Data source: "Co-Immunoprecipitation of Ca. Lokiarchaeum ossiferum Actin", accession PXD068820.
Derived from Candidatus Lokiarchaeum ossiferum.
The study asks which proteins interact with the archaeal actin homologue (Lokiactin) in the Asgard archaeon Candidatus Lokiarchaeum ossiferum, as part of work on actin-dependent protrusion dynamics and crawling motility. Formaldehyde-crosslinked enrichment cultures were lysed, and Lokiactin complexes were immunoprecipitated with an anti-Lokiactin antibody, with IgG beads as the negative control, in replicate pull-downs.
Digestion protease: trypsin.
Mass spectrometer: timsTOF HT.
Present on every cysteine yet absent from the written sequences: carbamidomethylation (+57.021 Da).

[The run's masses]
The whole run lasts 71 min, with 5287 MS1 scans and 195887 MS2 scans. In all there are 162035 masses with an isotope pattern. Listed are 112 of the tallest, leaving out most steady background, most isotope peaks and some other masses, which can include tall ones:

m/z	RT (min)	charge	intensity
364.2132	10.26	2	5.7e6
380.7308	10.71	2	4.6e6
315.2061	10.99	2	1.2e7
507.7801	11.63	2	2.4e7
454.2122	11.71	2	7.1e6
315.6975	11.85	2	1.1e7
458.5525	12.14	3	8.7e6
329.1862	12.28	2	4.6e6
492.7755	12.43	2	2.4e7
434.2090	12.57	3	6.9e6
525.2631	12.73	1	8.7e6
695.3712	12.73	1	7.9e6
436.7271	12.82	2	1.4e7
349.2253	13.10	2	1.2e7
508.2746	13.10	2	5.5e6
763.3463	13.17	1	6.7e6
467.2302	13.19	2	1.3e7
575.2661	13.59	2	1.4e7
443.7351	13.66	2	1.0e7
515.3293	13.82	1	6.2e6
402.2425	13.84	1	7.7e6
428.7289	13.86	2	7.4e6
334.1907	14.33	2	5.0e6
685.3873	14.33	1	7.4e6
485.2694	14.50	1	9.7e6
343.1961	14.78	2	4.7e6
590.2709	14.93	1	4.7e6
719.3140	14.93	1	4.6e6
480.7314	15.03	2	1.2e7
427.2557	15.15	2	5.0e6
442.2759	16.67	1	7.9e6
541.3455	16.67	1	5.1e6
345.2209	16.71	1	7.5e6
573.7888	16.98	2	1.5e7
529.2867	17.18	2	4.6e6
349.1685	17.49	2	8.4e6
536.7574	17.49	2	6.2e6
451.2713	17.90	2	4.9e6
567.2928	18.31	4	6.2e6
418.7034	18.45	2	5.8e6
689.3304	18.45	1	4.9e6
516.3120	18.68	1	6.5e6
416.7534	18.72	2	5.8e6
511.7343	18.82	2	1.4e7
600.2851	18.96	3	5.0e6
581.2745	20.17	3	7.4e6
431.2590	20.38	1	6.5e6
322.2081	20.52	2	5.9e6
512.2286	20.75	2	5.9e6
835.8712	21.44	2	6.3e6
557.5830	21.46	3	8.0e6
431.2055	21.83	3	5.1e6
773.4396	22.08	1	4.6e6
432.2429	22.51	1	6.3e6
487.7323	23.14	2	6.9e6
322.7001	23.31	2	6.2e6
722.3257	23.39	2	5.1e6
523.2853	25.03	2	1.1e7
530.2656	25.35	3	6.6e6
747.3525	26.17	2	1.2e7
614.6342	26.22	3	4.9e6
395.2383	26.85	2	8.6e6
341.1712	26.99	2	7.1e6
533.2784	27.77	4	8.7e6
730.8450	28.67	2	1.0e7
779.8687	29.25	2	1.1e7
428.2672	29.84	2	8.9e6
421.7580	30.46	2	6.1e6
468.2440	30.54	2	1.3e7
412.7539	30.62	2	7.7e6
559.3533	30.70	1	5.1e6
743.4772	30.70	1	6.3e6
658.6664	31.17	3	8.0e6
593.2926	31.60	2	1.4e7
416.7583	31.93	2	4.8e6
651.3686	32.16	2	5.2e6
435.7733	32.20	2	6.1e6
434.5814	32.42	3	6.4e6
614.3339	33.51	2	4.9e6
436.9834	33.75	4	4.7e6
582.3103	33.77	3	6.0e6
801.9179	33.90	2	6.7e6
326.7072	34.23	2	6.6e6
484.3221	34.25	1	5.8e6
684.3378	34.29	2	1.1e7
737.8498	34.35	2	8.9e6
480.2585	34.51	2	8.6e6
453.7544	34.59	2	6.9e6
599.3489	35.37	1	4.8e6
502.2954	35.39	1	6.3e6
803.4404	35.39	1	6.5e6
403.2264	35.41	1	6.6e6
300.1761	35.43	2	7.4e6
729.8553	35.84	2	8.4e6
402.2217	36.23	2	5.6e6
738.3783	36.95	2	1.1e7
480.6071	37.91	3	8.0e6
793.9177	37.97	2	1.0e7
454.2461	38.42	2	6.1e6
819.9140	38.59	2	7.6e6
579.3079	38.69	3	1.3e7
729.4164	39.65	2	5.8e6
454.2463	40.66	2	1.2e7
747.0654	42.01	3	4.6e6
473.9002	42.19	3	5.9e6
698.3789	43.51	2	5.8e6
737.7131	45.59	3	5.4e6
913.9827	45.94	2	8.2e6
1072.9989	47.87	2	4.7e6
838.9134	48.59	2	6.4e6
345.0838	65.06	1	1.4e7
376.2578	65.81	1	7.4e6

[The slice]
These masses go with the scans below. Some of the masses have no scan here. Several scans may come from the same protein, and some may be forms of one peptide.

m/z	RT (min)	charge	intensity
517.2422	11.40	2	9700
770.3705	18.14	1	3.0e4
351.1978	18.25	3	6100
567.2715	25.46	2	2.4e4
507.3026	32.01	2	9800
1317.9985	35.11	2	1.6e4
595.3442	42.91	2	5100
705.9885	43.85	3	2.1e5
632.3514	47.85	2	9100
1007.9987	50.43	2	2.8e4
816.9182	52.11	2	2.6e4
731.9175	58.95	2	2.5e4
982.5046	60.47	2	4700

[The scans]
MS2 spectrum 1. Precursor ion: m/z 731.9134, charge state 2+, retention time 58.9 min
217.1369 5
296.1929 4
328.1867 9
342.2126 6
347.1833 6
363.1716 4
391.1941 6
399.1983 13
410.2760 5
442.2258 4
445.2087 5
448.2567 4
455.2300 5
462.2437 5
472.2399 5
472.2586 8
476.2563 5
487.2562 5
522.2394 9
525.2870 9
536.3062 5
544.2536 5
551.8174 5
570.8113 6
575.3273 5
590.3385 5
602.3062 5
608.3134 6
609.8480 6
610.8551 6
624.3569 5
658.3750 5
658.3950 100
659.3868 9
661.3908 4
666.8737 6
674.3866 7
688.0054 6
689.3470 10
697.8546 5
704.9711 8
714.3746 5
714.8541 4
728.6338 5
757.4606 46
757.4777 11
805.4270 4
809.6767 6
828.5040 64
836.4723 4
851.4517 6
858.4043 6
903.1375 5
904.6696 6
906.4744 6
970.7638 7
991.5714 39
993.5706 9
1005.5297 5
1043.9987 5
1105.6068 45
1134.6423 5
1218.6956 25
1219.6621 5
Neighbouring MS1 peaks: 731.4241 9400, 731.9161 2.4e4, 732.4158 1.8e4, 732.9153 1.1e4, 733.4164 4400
Interpretation: MILNYAVPIGMIK
Match probability: 99%
Fragment matches:
217.1369 5 a2
296.1929 4 ?
328.1867 9 ?
342.2126 6 ?
347.1833 6 ?
363.1716 4 ?
391.1941 6 int(LNY)
399.1983 13 ?
410.2760 5 ?
442.2258 4 ?
445.2087 5 ?
448.2567 4 y4
455.2300 5 b4-NH3
462.2437 5 ?
472.2399 5 ?
472.2586 8 b4
476.2563 5 ?
487.2562 5 ?
522.2394 9 ?
525.2870 9 ?
536.3062 5 ?
544.2536 5 ?
551.8174 5 ?
570.8113 6 ?
575.3273 5 ?
590.3385 5 ?
602.3062 5 ?
608.3134 6 ?
609.8480 6 y11++
610.8551 6 ?
624.3569 5 ?
658.3750 5 ?
658.3950 100 y6
659.3868 9 ?
661.3908 4 ?
666.8737 6 ?
674.3866 7 ?
688.0054 6 ?
689.3470 10 ?
697.8546 5 ?
704.9711 8 ?
714.3746 5 ?
714.8541 4 ?
728.6338 5 ?
757.4606 46 y7
757.4777 11 ?
805.4270 4 b7
809.6767 6 ?
828.5040 64 y8
836.4723 4 ?
851.4517 6 ?
858.4043 6 ?
903.1375 5 ?
904.6696 6 ?
906.4744 6 ?
970.7638 7 ?
991.5714 39 y9
993.5706 9 ?
1005.5297 5 ?
1043.9987 5 ?
1105.6068 45 y10
1134.6423 5 ?
1218.6956 25 y11
1219.6621 5 ?

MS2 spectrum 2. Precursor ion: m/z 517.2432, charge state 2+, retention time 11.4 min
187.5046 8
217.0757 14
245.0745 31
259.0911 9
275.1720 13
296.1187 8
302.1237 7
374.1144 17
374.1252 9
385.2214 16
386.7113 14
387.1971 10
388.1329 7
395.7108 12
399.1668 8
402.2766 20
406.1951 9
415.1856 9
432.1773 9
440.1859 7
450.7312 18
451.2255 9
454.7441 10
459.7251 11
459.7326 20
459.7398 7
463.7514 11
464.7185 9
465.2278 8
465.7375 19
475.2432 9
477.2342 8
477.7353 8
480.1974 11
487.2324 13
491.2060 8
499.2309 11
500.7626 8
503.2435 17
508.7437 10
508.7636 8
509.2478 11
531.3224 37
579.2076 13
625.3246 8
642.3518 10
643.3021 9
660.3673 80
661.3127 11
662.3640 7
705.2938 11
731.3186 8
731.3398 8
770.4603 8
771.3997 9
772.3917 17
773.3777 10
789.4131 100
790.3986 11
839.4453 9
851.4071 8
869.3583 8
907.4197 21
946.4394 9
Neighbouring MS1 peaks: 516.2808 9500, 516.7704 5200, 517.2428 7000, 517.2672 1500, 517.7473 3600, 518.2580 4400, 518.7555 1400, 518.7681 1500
Interpretation: DEEEERVK
Match probability: 85%
Other possibilities: other 15%
Fragment matches:
187.5046 8 ?
217.0757 14 ?
245.0745 31 b2
259.0911 9 int(EE)
275.1720 13 ?
296.1187 8 ?
302.1237 7 ?
374.1144 17 b3
374.1252 9 ?
385.2214 16 ?
386.7113 14 ?
387.1971 10 ?
388.1329 7 int(EEE)
395.7108 12 ?
399.1668 8 ?
402.2766 20 y3
406.1951 9 ?
415.1856 9 ?
432.1773 9 ?
440.1859 7 ?
450.7312 18 y7-H2O++
451.2255 9 y7-NH3++
454.7441 10 ?
459.7251 11 ?
459.7326 20 y7++
459.7398 7 ?
463.7514 11 ?
464.7185 9 ?
465.2278 8 ?
465.7375 19 ?
475.2432 9 ?
477.2342 8 ?
477.7353 8 ?
480.1974 11 ?
487.2324 13 ?
491.2060 8 ?
499.2309 11 ?
500.7626 8 ?
503.2435 17 ?
508.7437 10 ?
508.7636 8 ?
509.2478 11 ?
531.3224 37 y4
579.2076 13 ?
625.3246 8 ?
642.3518 10 y5-H2O
643.3021 9 ?
660.3673 80 y5
661.3127 11 ?
662.3640 7 ?
705.2938 11 ?
731.3186 8 ?
731.3398 8 ?
770.4603 8 ?
771.3997 9 y6-H2O
772.3917 17 y6-NH3
773.3777 10 ?
789.4131 100 y6
790.3986 11 ?
839.4453 9 ?
851.4071 8 ?
869.3583 8 b7-H2O
907.4197 21 ?
946.4394 9 ?

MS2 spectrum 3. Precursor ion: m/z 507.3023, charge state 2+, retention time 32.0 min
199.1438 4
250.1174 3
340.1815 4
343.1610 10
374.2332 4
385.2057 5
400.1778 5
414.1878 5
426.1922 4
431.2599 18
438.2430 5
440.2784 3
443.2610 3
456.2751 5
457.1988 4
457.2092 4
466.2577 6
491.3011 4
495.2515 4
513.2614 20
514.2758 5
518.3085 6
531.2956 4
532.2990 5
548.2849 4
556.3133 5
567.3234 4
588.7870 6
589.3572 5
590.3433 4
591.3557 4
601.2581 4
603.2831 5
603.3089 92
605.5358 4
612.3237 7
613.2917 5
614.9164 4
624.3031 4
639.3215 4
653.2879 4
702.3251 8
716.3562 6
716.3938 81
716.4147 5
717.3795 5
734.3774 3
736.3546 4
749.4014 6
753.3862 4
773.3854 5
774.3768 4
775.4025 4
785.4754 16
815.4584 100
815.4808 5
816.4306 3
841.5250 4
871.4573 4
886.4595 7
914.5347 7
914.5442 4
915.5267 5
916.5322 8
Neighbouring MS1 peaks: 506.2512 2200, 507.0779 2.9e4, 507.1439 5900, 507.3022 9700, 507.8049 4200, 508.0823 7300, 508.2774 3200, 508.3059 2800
Interpretation: VVVLGDGAVGK
Match probability: 99%
Fragment matches:
199.1438 4 b2
250.1174 3 ?
340.1815 4 ?
343.1610 10 int(LGDG)
374.2332 4 ?
385.2057 5 int(VLGD)
400.1778 5 ?
414.1878 5 ?
426.1922 4 ?
431.2599 18 y5
438.2430 5 ?
440.2784 3 ?
443.2610 3 ?
456.2751 5 ?
457.1988 4 ?
457.2092 4 ?
466.2577 6 ?
491.3011 4 ?
495.2515 4 ?
513.2614 20 ?
514.2758 5 ?
518.3085 6 ?
531.2956 4 ?
532.2990 5 ?
548.2849 4 ?
556.3133 5 ?
567.3234 4 ?
588.7870 6 ?
589.3572 5 ?
590.3433 4 ?
591.3557 4 ?
601.2581 4 ?
603.2831 5 ?
603.3089 92 y7
605.5358 4 ?
612.3237 7 ?
613.2917 5 ?
614.9164 4 ?
624.3031 4 ?
639.3215 4 ?
653.2879 4 ?
702.3251 8 ?
716.3562 6 ?
716.3938 81 y8
716.4147 5 ?
717.3795 5 ?
734.3774 3 ?
736.3546 4 ?
749.4014 6 ?
753.3862 4 ?
773.3854 5 ?
774.3768 4 ?
775.4025 4 ?
785.4754 16 ?
815.4584 100 y9
815.4808 5 ?
816.4306 3 ?
841.5250 4 ?
871.4573 4 ?
886.4595 7 ?
914.5347 7 y10
914.5442 4 ?
915.5267 5 ?
916.5322 8 ?

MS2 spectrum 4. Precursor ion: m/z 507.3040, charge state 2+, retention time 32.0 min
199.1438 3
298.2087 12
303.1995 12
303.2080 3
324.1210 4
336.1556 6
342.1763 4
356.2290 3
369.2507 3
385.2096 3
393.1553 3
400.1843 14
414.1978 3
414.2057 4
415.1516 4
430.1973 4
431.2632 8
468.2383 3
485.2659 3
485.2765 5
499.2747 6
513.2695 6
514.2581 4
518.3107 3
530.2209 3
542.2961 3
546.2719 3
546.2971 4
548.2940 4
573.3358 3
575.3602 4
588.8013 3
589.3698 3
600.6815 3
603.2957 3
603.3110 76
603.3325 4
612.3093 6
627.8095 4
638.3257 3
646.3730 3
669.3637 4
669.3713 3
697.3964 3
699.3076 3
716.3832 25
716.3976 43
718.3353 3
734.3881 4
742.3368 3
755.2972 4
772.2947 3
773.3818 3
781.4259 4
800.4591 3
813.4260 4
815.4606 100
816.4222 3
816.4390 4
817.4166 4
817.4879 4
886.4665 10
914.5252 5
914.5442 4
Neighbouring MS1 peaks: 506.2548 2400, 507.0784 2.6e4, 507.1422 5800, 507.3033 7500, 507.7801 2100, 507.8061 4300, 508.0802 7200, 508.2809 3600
The same precursor as scan 3 and at about the same time. Shared peaks include scan 3's b2, y5, y7, y8, y9 and y10.
Interpretation: VVVLGDGAVGK
Match probability: 99%
Fragment matches:
199.1438 3 b2
298.2087 12 b3
303.1995 12 y3
303.2080 3 ?
324.1210 4 ?
336.1556 6 ?
342.1763 4 ?
356.2290 3 y4-H2O
369.2507 3 int(VVLG)
385.2096 3 int(VLGD)
393.1553 3 ?
400.1843 14 ?
414.1978 3 ?
414.2057 4 ?
415.1516 4 ?
430.1973 4 ?
431.2632 8 y5
468.2383 3 ?
485.2659 3 ?
485.2765 5 ?
499.2747 6 ?
513.2695 6 ?
514.2581 4 ?
518.3107 3 ?
530.2209 3 ?
542.2961 3 ?
546.2719 3 ?
546.2971 4 y6
548.2940 4 ?
573.3358 3 ?
575.3602 4 ?
588.8013 3 ?
589.3698 3 ?
600.6815 3 ?
603.2957 3 ?
603.3110 76 y7
603.3325 4 ?
612.3093 6 ?
627.8095 4 ?
638.3257 3 ?
646.3730 3 ?
669.3637 4 ?
669.3713 3 ?
697.3964 3 ?
699.3076 3 ?
716.3832 25 ?
716.3976 43 y8
718.3353 3 ?
734.3881 4 ?
742.3368 3 ?
755.2972 4 ?
772.2947 3 ?
773.3818 3 ?
781.4259 4 ?
800.4591 3 ?
813.4260 4 ?
815.4606 100 y9
816.4222 3 ?
816.4390 4 ?
817.4166 4 ?
817.4879 4 ?
886.4665 10 ?
914.5252 5 y10
914.5442 4 ?

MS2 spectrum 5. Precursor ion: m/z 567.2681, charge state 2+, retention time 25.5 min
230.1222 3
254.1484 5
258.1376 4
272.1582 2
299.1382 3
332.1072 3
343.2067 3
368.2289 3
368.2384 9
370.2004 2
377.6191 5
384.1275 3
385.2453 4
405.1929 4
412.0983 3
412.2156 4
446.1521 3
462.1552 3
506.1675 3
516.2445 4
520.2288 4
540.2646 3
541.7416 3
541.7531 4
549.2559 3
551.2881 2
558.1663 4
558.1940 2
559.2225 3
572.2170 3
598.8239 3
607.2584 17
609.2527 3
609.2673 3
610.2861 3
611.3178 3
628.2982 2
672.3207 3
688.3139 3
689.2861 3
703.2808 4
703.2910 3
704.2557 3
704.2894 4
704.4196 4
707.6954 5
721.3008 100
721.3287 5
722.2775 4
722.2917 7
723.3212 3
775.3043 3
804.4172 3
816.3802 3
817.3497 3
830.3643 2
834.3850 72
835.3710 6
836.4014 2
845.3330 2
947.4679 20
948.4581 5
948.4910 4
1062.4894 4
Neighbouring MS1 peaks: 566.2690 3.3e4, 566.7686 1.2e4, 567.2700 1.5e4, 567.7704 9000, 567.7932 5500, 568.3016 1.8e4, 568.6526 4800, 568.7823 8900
Interpretation: ADLLNSDEEK
Match probability: 99%
Fragment matches:
230.1222 3 ?
254.1484 5 ?
258.1376 4 ?
272.1582 2 a3
299.1382 3 ?
332.1072 3 int(SDE)
343.2067 3 ?
368.2289 3 ?
368.2384 9 ?
370.2004 2 ?
377.6191 5 ?
384.1275 3 ?
385.2453 4 ?
405.1929 4 ?
412.0983 3 ?
412.2156 4 ?
446.1521 3 int(NSDE)
462.1552 3 ?
506.1675 3 ?
516.2445 4 ?
520.2288 4 y4
540.2646 3 ?
541.7416 3 ?
541.7531 4 ?
549.2559 3 ?
551.2881 2 ?
558.1663 4 ?
558.1940 2 ?
559.2225 3 ?
572.2170 3 ?
598.8239 3 ?
607.2584 17 y5
609.2527 3 ?
609.2673 3 ?
610.2861 3 ?
611.3178 3 ?
628.2982 2 ?
672.3207 3 ?
688.3139 3 ?
689.2861 3 ?
703.2808 4 ?
703.2910 3 y6-H2O
704.2557 3 ?
704.2894 4 ?
704.4196 4 ?
707.6954 5 ?
721.3008 100 y6
721.3287 5 ?
722.2775 4 ?
722.2917 7 ?
723.3212 3 ?
775.3043 3 ?
804.4172 3 ?
816.3802 3 y7-H2O
817.3497 3 ?
830.3643 2 ?
834.3850 72 y7
835.3710 6 ?
836.4014 2 ?
845.3330 2 ?
947.4679 20 y8
948.4581 5 ?
948.4910 4 ?
1062.4894 4 y9

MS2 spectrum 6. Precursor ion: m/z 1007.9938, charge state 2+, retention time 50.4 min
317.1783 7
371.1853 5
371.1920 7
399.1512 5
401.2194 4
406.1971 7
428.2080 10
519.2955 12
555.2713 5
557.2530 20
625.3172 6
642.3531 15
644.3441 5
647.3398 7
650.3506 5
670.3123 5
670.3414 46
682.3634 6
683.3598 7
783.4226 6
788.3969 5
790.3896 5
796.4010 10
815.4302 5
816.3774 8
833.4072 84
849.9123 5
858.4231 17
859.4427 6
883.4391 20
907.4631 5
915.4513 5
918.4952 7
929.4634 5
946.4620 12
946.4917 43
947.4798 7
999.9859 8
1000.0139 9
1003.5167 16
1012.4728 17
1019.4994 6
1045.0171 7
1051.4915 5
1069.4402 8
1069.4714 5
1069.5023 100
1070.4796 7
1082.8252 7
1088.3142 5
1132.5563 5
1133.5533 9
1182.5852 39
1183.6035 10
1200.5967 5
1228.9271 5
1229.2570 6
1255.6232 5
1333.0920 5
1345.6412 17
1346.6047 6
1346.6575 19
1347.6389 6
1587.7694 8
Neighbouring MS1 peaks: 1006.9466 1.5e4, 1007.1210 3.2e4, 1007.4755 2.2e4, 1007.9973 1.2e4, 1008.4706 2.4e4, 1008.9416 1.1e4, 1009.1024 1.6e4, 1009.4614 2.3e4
Interpretation: GEIQELYIGESNYCLVK
Match probability: 99%
Fragment matches:
317.1783 7 ?
371.1853 5 ?
371.1920 7 int(EIQ)
399.1512 5 ?
401.2194 4 ?
406.1971 7 int(ELY)
428.2080 10 b4
519.2955 12 y4
555.2713 5 ?
557.2530 20 b5
625.3172 6 ?
642.3531 15 ?
644.3441 5 ?
647.3398 7 ?
650.3506 5 ?
670.3123 5 ?
670.3414 46 b6
682.3634 6 y5
683.3598 7 ?
783.4226 6 ?
788.3969 5 ?
790.3896 5 ?
796.4010 10 y6
815.4302 5 ?
816.3774 8 b7-NH3
833.4072 84 b7
849.9123 5 y14-NH3++
858.4231 17 y14++
859.4427 6 ?
883.4391 20 y7
907.4631 5 ?
915.4513 5 ?
918.4952 7 a8
929.4634 5 b8-NH3
946.4620 12 ?
946.4917 43 b8
947.4798 7 ?
999.9859 8 ?
1000.0139 9 ?
1003.5167 16 b9
1012.4728 17 y8
1019.4994 6 ?
1045.0171 7 ?
1051.4915 5 y9-H2O
1069.4402 8 ?
1069.4714 5 ?
1069.5023 100 y9
1070.4796 7 ?
1082.8252 7 ?
1088.3142 5 ?
1132.5563 5 b10
1133.5533 9 ?
1182.5852 39 y10
1183.6035 10 ?
1200.5967 5 ?
1228.9271 5 ?
1229.2570 6 ?
1255.6232 5 ?
1333.0920 5 ?
1345.6412 17 y11
1346.6047 6 ?
1346.6575 19 ?
1347.6389 6 ?
1587.7694 8 y13

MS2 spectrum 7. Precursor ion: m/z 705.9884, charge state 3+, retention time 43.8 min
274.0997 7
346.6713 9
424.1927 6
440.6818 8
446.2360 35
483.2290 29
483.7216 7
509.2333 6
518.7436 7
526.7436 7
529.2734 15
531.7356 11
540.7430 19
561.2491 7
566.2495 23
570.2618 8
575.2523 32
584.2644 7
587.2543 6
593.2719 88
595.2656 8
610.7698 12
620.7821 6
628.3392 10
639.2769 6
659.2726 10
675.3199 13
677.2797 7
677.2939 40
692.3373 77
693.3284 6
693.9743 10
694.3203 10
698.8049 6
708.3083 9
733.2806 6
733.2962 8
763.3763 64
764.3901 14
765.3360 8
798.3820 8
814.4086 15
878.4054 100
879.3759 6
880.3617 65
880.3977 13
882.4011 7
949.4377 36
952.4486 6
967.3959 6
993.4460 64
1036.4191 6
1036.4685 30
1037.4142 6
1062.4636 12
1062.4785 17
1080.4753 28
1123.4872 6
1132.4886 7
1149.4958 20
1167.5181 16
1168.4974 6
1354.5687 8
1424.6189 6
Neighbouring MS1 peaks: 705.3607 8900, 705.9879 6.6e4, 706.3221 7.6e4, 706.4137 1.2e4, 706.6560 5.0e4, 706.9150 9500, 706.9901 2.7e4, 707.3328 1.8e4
Interpretation: no peptide assigned

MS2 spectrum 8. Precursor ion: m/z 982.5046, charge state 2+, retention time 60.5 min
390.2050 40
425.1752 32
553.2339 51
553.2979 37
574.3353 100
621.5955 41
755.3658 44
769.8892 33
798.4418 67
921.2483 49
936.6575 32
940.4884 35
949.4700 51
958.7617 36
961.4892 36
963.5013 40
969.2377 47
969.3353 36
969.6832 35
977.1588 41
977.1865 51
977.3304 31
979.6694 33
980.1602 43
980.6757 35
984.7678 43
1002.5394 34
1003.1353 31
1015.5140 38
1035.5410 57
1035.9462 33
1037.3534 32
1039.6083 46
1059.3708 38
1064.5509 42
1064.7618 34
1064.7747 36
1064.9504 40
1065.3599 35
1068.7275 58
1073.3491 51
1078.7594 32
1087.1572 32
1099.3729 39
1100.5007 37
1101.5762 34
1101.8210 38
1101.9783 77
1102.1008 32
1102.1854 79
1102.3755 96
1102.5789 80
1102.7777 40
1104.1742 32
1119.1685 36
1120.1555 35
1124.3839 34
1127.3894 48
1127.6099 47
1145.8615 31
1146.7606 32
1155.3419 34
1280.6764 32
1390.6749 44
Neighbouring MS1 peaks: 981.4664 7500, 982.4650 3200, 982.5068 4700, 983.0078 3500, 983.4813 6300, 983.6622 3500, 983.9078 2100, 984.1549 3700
Interpretation: RADPLSDFIPYDWQIK
Match probability: 60%
Other possibilities: other 40%
Fragment matches:
390.2050 40 ?
425.1752 32 ?
553.2339 51 ?
553.2979 37 ?
574.3353 100 y4
621.5955 41 ?
755.3658 44 b7
769.8892 33 ?
798.4418 67 ?
921.2483 49 ?
936.6575 32 ?
940.4884 35 ?
949.4700 51 y7
958.7617 36 ?
961.4892 36 ?
963.5013 40 ?
969.2377 47 ?
969.3353 36 ?
969.6832 35 ?
977.1588 41 ?
977.1865 51 ?
977.3304 31 ?
979.6694 33 ?
980.1602 43 ?
980.6757 35 ?
984.7678 43 ?
1002.5394 34 ?
1003.1353 31 ?
1015.5140 38 b9
1035.5410 57 ?
1035.9462 33 ?
1037.3534 32 ?
1039.6083 46 ?
1059.3708 38 ?
1064.5509 42 ?
1064.7618 34 ?
1064.7747 36 ?
1064.9504 40 ?
1065.3599 35 ?
1068.7275 58 ?
1073.3491 51 ?
1078.7594 32 ?
1087.1572 32 ?
1099.3729 39 ?
1100.5007 37 ?
1101.5762 34 ?
1101.8210 38 ?
1101.9783 77 ?
1102.1008 32 ?
1102.1854 79 ?
1102.3755 96 ?
1102.5789 80 ?
1102.7777 40 ?
1104.1742 32 ?
1119.1685 36 ?
1120.1555 35 ?
1124.3839 34 ?
1127.3894 48 ?
1127.6099 47 ?
1145.8615 31 ?
1146.7606 32 ?
1155.3419 34 ?
1280.6764 32 ?
1390.6749 44 b12

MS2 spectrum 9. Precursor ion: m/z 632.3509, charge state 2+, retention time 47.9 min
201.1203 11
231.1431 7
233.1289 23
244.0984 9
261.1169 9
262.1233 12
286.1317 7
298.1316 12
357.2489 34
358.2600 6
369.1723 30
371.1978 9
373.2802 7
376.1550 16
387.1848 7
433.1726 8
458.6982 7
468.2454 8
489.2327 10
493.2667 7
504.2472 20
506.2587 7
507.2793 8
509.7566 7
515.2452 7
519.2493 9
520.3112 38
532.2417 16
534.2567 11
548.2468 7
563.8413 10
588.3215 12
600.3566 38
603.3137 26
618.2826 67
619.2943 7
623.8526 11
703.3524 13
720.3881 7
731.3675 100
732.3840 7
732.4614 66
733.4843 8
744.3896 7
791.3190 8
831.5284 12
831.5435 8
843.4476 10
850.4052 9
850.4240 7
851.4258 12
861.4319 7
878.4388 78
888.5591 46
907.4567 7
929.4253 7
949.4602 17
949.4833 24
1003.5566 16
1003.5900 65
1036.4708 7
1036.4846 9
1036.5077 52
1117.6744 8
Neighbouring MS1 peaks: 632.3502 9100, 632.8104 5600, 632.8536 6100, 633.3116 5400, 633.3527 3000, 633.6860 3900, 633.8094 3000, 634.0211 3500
Interpretation: M[Oxidation]IDGVVIYPLK
Match probability: 99%
Fragment matches:
201.1203 11 ?
231.1431 7 ?
233.1289 23 a2
244.0984 9 ?
261.1169 9 ?
262.1233 12 ?
286.1317 7 ?
298.1316 12 ?
357.2489 34 y3
358.2600 6 ?
369.1723 30 ?
371.1978 9 ?
373.2802 7 ?
376.1550 16 b3
387.1848 7 ?
433.1726 8 b4
458.6982 7 ?
468.2454 8 b5-CH4SO
489.2327 10 ?
493.2667 7 ?
504.2472 20 a5
506.2587 7 ?
507.2793 8 ?
509.7566 7 ?
515.2452 7 ?
519.2493 9 ?
520.3112 38 y4
532.2417 16 b5
534.2567 11 ?
548.2468 7 ?
563.8413 10 ?
588.3215 12 ?
600.3566 38 prec-CH4SO++
603.3137 26 ?
618.2826 67 ?
619.2943 7 ?
623.8526 11 ?
703.3524 13 ?
720.3881 7 ?
731.3675 100 ?
732.3840 7 ?
732.4614 66 y6
733.4843 8 ?
744.3896 7 b7
791.3190 8 ?
831.5284 12 y7
831.5435 8 ?
843.4476 10 ?
850.4052 9 ?
850.4240 7 ?
851.4258 12 ?
861.4319 7 ?
878.4388 78 ?
888.5591 46 y8
907.4567 7 b8
929.4253 7 ?
949.4602 17 ?
949.4833 24 ?
1003.5566 16 ?
1003.5900 65 y9
1036.4708 7 ?
1036.4846 9 ?
1036.5077 52 ?
1117.6744 8 ?
Probable second peptide in the scan: DLSAFLANEER [z=2] - b4 at 387.1848, b5 at 534.2567, y5 at 618.2826, y6 at 731.3675, y7 at 878.4388, y9 at 1036.5077

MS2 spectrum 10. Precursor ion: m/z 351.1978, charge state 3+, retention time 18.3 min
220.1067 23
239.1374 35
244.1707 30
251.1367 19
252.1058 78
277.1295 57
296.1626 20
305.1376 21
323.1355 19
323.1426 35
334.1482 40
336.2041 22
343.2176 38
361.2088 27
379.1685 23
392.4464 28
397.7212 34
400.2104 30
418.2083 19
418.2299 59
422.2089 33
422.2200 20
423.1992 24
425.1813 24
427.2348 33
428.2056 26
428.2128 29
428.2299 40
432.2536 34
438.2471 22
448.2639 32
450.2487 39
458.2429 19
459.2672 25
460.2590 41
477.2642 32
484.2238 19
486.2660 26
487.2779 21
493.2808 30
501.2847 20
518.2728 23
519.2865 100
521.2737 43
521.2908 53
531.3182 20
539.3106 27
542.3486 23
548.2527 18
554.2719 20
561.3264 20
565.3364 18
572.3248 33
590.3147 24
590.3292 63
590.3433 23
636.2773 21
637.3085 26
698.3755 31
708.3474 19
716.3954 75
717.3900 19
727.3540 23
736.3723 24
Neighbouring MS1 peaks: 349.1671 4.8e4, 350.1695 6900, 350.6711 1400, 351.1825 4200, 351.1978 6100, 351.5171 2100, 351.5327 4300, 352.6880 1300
Interpretation: VVHNALEAAK
Match probability: 90%
Fragment matches:
220.1067 23 ?
239.1374 35 ?
244.1707 30 ?
251.1367 19 ?
252.1058 78 ?
277.1295 57 ?
296.1626 20 ?
305.1376 21 ?
323.1355 19 ?
323.1426 35 ?
334.1482 40 ?
336.2041 22 b3
343.2176 38 ?
361.2088 27 ?
379.1685 23 ?
392.4464 28 ?
397.7212 34 ?
400.2104 30 ?
418.2083 19 ?
418.2299 59 y4
422.2089 33 ?
422.2200 20 ?
423.1992 24 ?
425.1813 24 ?
427.2348 33 y8++
428.2056 26 ?
428.2128 29 ?
428.2299 40 ?
432.2536 34 ?
438.2471 22 ?
448.2639 32 ?
450.2487 39 b4
458.2429 19 ?
459.2672 25 ?
460.2590 41 ?
477.2642 32 ?
484.2238 19 ?
486.2660 26 ?
487.2779 21 ?
493.2808 30 ?
501.2847 20 ?
518.2728 23 ?
519.2865 100 ?
521.2737 43 ?
521.2908 53 b5
531.3182 20 y5
539.3106 27 ?
542.3486 23 ?
548.2527 18 ?
554.2719 20 ?
561.3264 20 ?
565.3364 18 ?
572.3248 33 ?
590.3147 24 ?
590.3292 63 ?
590.3433 23 ?
636.2773 21 ?
637.3085 26 ?
698.3755 31 y7-H2O
708.3474 19 ?
716.3954 75 y7
717.3900 19 ?
727.3540 23 ?
736.3723 24 ?

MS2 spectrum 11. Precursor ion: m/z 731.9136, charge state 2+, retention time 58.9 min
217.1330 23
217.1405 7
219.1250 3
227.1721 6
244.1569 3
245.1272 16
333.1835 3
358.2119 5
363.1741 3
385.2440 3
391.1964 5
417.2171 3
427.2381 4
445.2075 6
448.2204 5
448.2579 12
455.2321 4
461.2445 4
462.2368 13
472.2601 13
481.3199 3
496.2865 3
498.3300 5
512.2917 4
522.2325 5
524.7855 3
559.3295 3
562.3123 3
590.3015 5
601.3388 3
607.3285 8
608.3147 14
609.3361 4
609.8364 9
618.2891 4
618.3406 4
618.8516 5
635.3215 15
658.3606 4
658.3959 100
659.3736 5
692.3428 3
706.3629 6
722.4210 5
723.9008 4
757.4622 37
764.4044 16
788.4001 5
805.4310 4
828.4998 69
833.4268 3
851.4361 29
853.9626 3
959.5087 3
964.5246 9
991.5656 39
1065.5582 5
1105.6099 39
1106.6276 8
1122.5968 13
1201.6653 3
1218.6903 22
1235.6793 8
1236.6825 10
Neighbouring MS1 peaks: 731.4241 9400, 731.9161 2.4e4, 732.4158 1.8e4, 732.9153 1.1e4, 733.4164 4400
Same precursor as scan 1 and at about the same time. Recurring here: that scan's b7, y4, y6, y7, y8, y9, y10 and y11.
Interpretation: MILNYAVPIGMIK
Match probability: 99%
Fragment matches:
217.1330 23 ?
217.1405 7 a2
219.1250 3 ?
227.1721 6 ?
244.1569 3 ?
245.1272 16 ?
333.1835 3 ?
358.2119 5 b3
363.1741 3 ?
385.2440 3 ?
391.1964 5 int(LNY)
417.2171 3 ?
427.2381 4 ?
445.2075 6 ?
448.2204 5 int(NYAV)
448.2579 12 y4
455.2321 4 b4-NH3
461.2445 4 ?
462.2368 13 int(LNYA)
472.2601 13 b4
481.3199 3 ?
496.2865 3 y9++
498.3300 5 ?
512.2917 4 int(PIGMI)
522.2325 5 ?
524.7855 3 ?
559.3295 3 ?
562.3123 3 ?
590.3015 5 ?
601.3388 3 y11-NH3++
607.3285 8 a5
608.3147 14 ?
609.3361 4 ?
609.8364 9 ?
618.2891 4 b5-NH3
618.3406 4 ?
618.8516 5 ?
635.3215 15 b5
658.3606 4 ?
658.3959 100 y6
659.3736 5 ?
692.3428 3 ?
706.3629 6 b6
722.4210 5 ?
723.9008 4 ?
757.4622 37 y7
764.4044 16 ?
788.4001 5 b7-NH3
805.4310 4 b7
828.4998 69 y8
833.4268 3 ?
851.4361 29 ?
853.9626 3 ?
959.5087 3 ?
964.5246 9 ?
991.5656 39 y9
1065.5582 5 ?
1105.6099 39 y10
1106.6276 8 ?
1122.5968 13 ?
1201.6653 3 y11-NH3
1218.6903 22 y11
1235.6793 8 ?
1236.6825 10 ?

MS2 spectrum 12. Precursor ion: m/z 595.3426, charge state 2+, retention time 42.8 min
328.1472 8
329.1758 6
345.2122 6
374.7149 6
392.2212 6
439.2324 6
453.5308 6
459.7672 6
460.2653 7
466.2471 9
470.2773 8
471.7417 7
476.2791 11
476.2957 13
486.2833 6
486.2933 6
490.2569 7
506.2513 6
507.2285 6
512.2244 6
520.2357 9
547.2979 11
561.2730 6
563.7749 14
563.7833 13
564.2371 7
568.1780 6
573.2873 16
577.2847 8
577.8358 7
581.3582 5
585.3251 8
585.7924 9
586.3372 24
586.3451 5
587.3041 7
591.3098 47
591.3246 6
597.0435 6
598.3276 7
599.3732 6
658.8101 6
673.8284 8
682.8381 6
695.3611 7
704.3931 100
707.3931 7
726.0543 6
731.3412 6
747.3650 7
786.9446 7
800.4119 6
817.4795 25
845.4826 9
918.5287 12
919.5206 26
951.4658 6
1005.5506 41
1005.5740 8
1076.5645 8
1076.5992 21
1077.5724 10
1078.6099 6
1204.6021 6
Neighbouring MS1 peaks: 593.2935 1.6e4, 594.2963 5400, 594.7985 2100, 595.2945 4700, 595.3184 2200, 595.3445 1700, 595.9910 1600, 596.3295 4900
Interpretation: IASTILDSTLR
Match probability: 99%
Fragment matches:
328.1472 8 ?
329.1758 6 ?
345.2122 6 ?
374.7149 6 ?
392.2212 6 ?
439.2324 6 ?
453.5308 6 ?
459.7672 6 y8++
460.2653 7 y8++ isotope
466.2471 9 ?
470.2773 8 ?
471.7417 7 ?
476.2791 11 y4
476.2957 13 ?
486.2833 6 ?
486.2933 6 b5
490.2569 7 ?
506.2513 6 ?
507.2285 6 ?
512.2244 6 ?
520.2357 9 ?
547.2979 11 ?
561.2730 6 ?
563.7749 14 ?
563.7833 13 ?
564.2371 7 ?
568.1780 6 ?
573.2873 16 ?
577.2847 8 ?
577.8358 7 ?
581.3582 5 b6-H2O
585.3251 8 ?
585.7924 9 ?
586.3372 24 prec-H2O++
586.3451 5 ?
587.3041 7 ?
591.3098 47 y5
591.3246 6 ?
597.0435 6 ?
598.3276 7 ?
599.3732 6 b6
658.8101 6 ?
673.8284 8 ?
682.8381 6 ?
695.3611 7 ?
704.3931 100 y6
707.3931 7 ?
726.0543 6 ?
731.3412 6 ?
747.3650 7 ?
786.9446 7 ?
800.4119 6 ?
817.4795 25 y7
845.4826 9 ?
918.5287 12 y8
919.5206 26 ?
951.4658 6 ?
1005.5506 41 y9
1005.5740 8 ?
1076.5645 8 ?
1076.5992 21 y10
1077.5724 10 ?
1078.6099 6 ?
1204.6021 6 ?

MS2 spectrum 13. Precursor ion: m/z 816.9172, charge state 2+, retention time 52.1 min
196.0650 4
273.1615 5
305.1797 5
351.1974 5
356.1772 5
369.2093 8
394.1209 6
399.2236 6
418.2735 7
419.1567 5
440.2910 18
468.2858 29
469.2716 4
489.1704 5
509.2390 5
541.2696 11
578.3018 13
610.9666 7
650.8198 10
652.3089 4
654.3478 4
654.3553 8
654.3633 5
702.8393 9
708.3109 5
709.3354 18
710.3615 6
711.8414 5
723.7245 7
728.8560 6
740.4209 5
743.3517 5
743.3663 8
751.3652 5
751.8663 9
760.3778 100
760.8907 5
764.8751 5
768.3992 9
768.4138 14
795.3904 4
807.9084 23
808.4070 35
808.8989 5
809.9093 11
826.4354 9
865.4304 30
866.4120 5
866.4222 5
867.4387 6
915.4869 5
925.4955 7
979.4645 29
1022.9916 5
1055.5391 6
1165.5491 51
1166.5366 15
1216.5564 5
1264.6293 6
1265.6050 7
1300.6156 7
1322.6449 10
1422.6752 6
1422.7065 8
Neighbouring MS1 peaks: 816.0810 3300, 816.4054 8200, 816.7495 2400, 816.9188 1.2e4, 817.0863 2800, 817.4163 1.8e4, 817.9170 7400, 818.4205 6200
Interpretation: IPTGVWNGVMCIGTK
Match probability: 99%
Fragment matches:
196.0650 4 ?
273.1615 5 ?
305.1797 5 y3
351.1974 5 b4-H2O
356.1772 5 ?
369.2093 8 b4
394.1209 6 ?
399.2236 6 ?
418.2735 7 y4
419.1567 5 ?
440.2910 18 a5
468.2858 29 b5
469.2716 4 ?
489.1704 5 ?
509.2390 5 ?
541.2696 11 ?
578.3018 13 y5
610.9666 7 ?
650.8198 10 ?
652.3089 4 y12-H2O++
654.3478 4 ?
654.3553 8 ?
654.3633 5 b6
702.8393 9 y13-H2O++
708.3109 5 ?
709.3354 18 y6
710.3615 6 ?
711.8414 5 y13++
723.7245 7 ?
728.8560 6 ?
740.4209 5 ?
743.3517 5 ?
743.3663 8 ?
751.3652 5 b7-NH3
751.8663 9 y14-NH3++
760.3778 100 y14++
760.8907 5 ?
764.8751 5 ?
768.3992 9 b7
768.4138 14 ?
795.3904 4 ?
807.9084 23 prec-H2O++
808.4070 35 y7
808.8989 5 ?
809.9093 11 ?
826.4354 9 ?
865.4304 30 y8
866.4120 5 ?
866.4222 5 ?
867.4387 6 ?
915.4869 5 ?
925.4955 7 ?
979.4645 29 y9
1022.9916 5 ?
1055.5391 6 b10
1165.5491 51 y10
1166.5366 15 ?
1216.5564 5 ?
1264.6293 6 y11
1265.6050 7 ?
1300.6156 7 ?
1322.6449 10 ?
1422.6752 6 y13
1422.7065 8 ?

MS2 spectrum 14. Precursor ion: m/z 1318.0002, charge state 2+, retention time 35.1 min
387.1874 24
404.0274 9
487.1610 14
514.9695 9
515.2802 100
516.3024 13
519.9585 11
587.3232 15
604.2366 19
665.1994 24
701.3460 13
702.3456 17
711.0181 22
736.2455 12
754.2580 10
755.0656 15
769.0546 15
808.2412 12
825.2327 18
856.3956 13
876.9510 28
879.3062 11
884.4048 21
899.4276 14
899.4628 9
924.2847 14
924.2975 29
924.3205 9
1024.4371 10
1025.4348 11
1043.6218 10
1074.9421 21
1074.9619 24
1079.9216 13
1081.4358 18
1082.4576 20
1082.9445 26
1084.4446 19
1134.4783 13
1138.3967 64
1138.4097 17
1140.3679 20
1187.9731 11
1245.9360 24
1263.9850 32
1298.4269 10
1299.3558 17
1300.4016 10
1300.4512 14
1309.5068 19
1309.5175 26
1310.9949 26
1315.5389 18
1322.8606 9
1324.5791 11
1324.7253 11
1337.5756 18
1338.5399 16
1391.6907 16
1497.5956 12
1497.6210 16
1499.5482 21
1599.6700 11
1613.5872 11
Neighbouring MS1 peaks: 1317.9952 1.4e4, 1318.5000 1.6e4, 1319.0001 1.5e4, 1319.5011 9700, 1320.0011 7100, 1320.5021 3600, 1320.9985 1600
Interpretation: CTGCGECVDVCPSECYDAPVDGK
Match probability: 90%
Fragment matches:
387.1874 24 ?
404.0274 9 ?
487.1610 14 ?
514.9695 9 ?
515.2802 100 y5
516.3024 13 ?
519.9585 11 ?
587.3232 15 ?
604.2366 19 ?
665.1994 24 b6
701.3460 13 y7
702.3456 17 ?
711.0181 22 ?
736.2455 12 ?
754.2580 10 ?
755.0656 15 ?
769.0546 15 ?
808.2412 12 ?
825.2327 18 b7
856.3956 13 ?
876.9510 28 ?
879.3062 11 ?
884.4048 21 ?
899.4276 14 ?
899.4628 9 ?
924.2847 14 ?
924.2975 29 b8
924.3205 9 ?
1024.4371 10 y9
1025.4348 11 y9 isotope
1043.6218 10 ?
1074.9421 21 ?
1074.9619 24 ?
1079.9216 13 ?
1081.4358 18 ?
1082.4576 20 ?
1082.9445 26 ?
1084.4446 19 ?
1134.4783 13 ?
1138.3967 64 b10
1138.4097 17 ?
1140.3679 20 ?
1187.9731 11 ?
1245.9360 24 ?
1263.9850 32 ?
1298.4269 10 b11
1299.3558 17 ?
1300.4016 10 ?
1300.4512 14 ?
1309.5068 19 ?
1309.5175 26 ?
1310.9949 26 ?
1315.5389 18 ?
1322.8606 9 ?
1324.5791 11 ?
1324.7253 11 ?
1337.5756 18 y12
1338.5399 16 ?
1391.6907 16 ?
1497.5956 12 y13
1497.6210 16 ?
1499.5482 21 ?
1599.6700 11 ?
1613.5872 11 ?

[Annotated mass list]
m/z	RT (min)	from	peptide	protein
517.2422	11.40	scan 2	DEEEERVK	Ornithine carbamoyltransferase (A0ABY6HXZ8)
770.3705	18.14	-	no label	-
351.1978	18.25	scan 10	VVHNALEAAK	Ornithine carbamoyltransferase (A0ABY6HXZ8)
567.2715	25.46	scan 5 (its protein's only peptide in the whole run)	ADLLNSDEEK	GTP-binding protein (A0ABY6I008) (rests on one peptide)
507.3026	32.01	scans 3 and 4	VVVLGDGAVGK	GTP-binding protein (A0ABY6HY04)
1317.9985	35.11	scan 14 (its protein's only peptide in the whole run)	CTGCGECVDVCPSECYDAPVDGK	Ferredoxin (A0ABY6HMV2) (rests on one peptide)
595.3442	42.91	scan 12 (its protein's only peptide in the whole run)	IASTILDSTLR	Molybdate/tungstate import ATP-binding protein WtpC (A0ABY6HSH8) (rests on one peptide)
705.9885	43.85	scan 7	no label	-
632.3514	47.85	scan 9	M[Oxidation]IDGVVIYPLK	dTDP-4-dehydrorhamnose 3,5-epimerase (A0ABY6I012)
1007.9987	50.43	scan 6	GEIQELYIGESNYCLVK	dTDP-4-dehydrorhamnose 3,5-epimerase (A0ABY6I012)
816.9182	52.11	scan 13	IPTGVWNGVMCIGTK	dTDP-4-dehydrorhamnose 3,5-epimerase (A0ABY6I012)
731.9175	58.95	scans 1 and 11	MILNYAVPIGMIK	dTDP-4-dehydrorhamnose 3,5-epimerase (A0ABY6I012)
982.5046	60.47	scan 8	RADPLSDFIPYDWQIK (uncertain)	dTDP-4-dehydrorhamnose 3,5-epimerase (A0ABY6I012), if the peptide is right

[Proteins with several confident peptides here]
- Scans 1, 6, 9, 11 and 13: 4 peptides of dTDP-4-dehydrorhamnose 3,5-epimerase (NEF87_004329, A0ABY6I012). These scans cover residues 1-11, 56-68 and 82-113 of its 149 residues. Scan 8 may belong here too.
- Scans 2 and 10: 2 peptides of Ornithine carbamoyltransferase (NEF87_004675, A0ABY6HXZ8). These scans cover residues 212-221 and 239-246 of its 314 residues.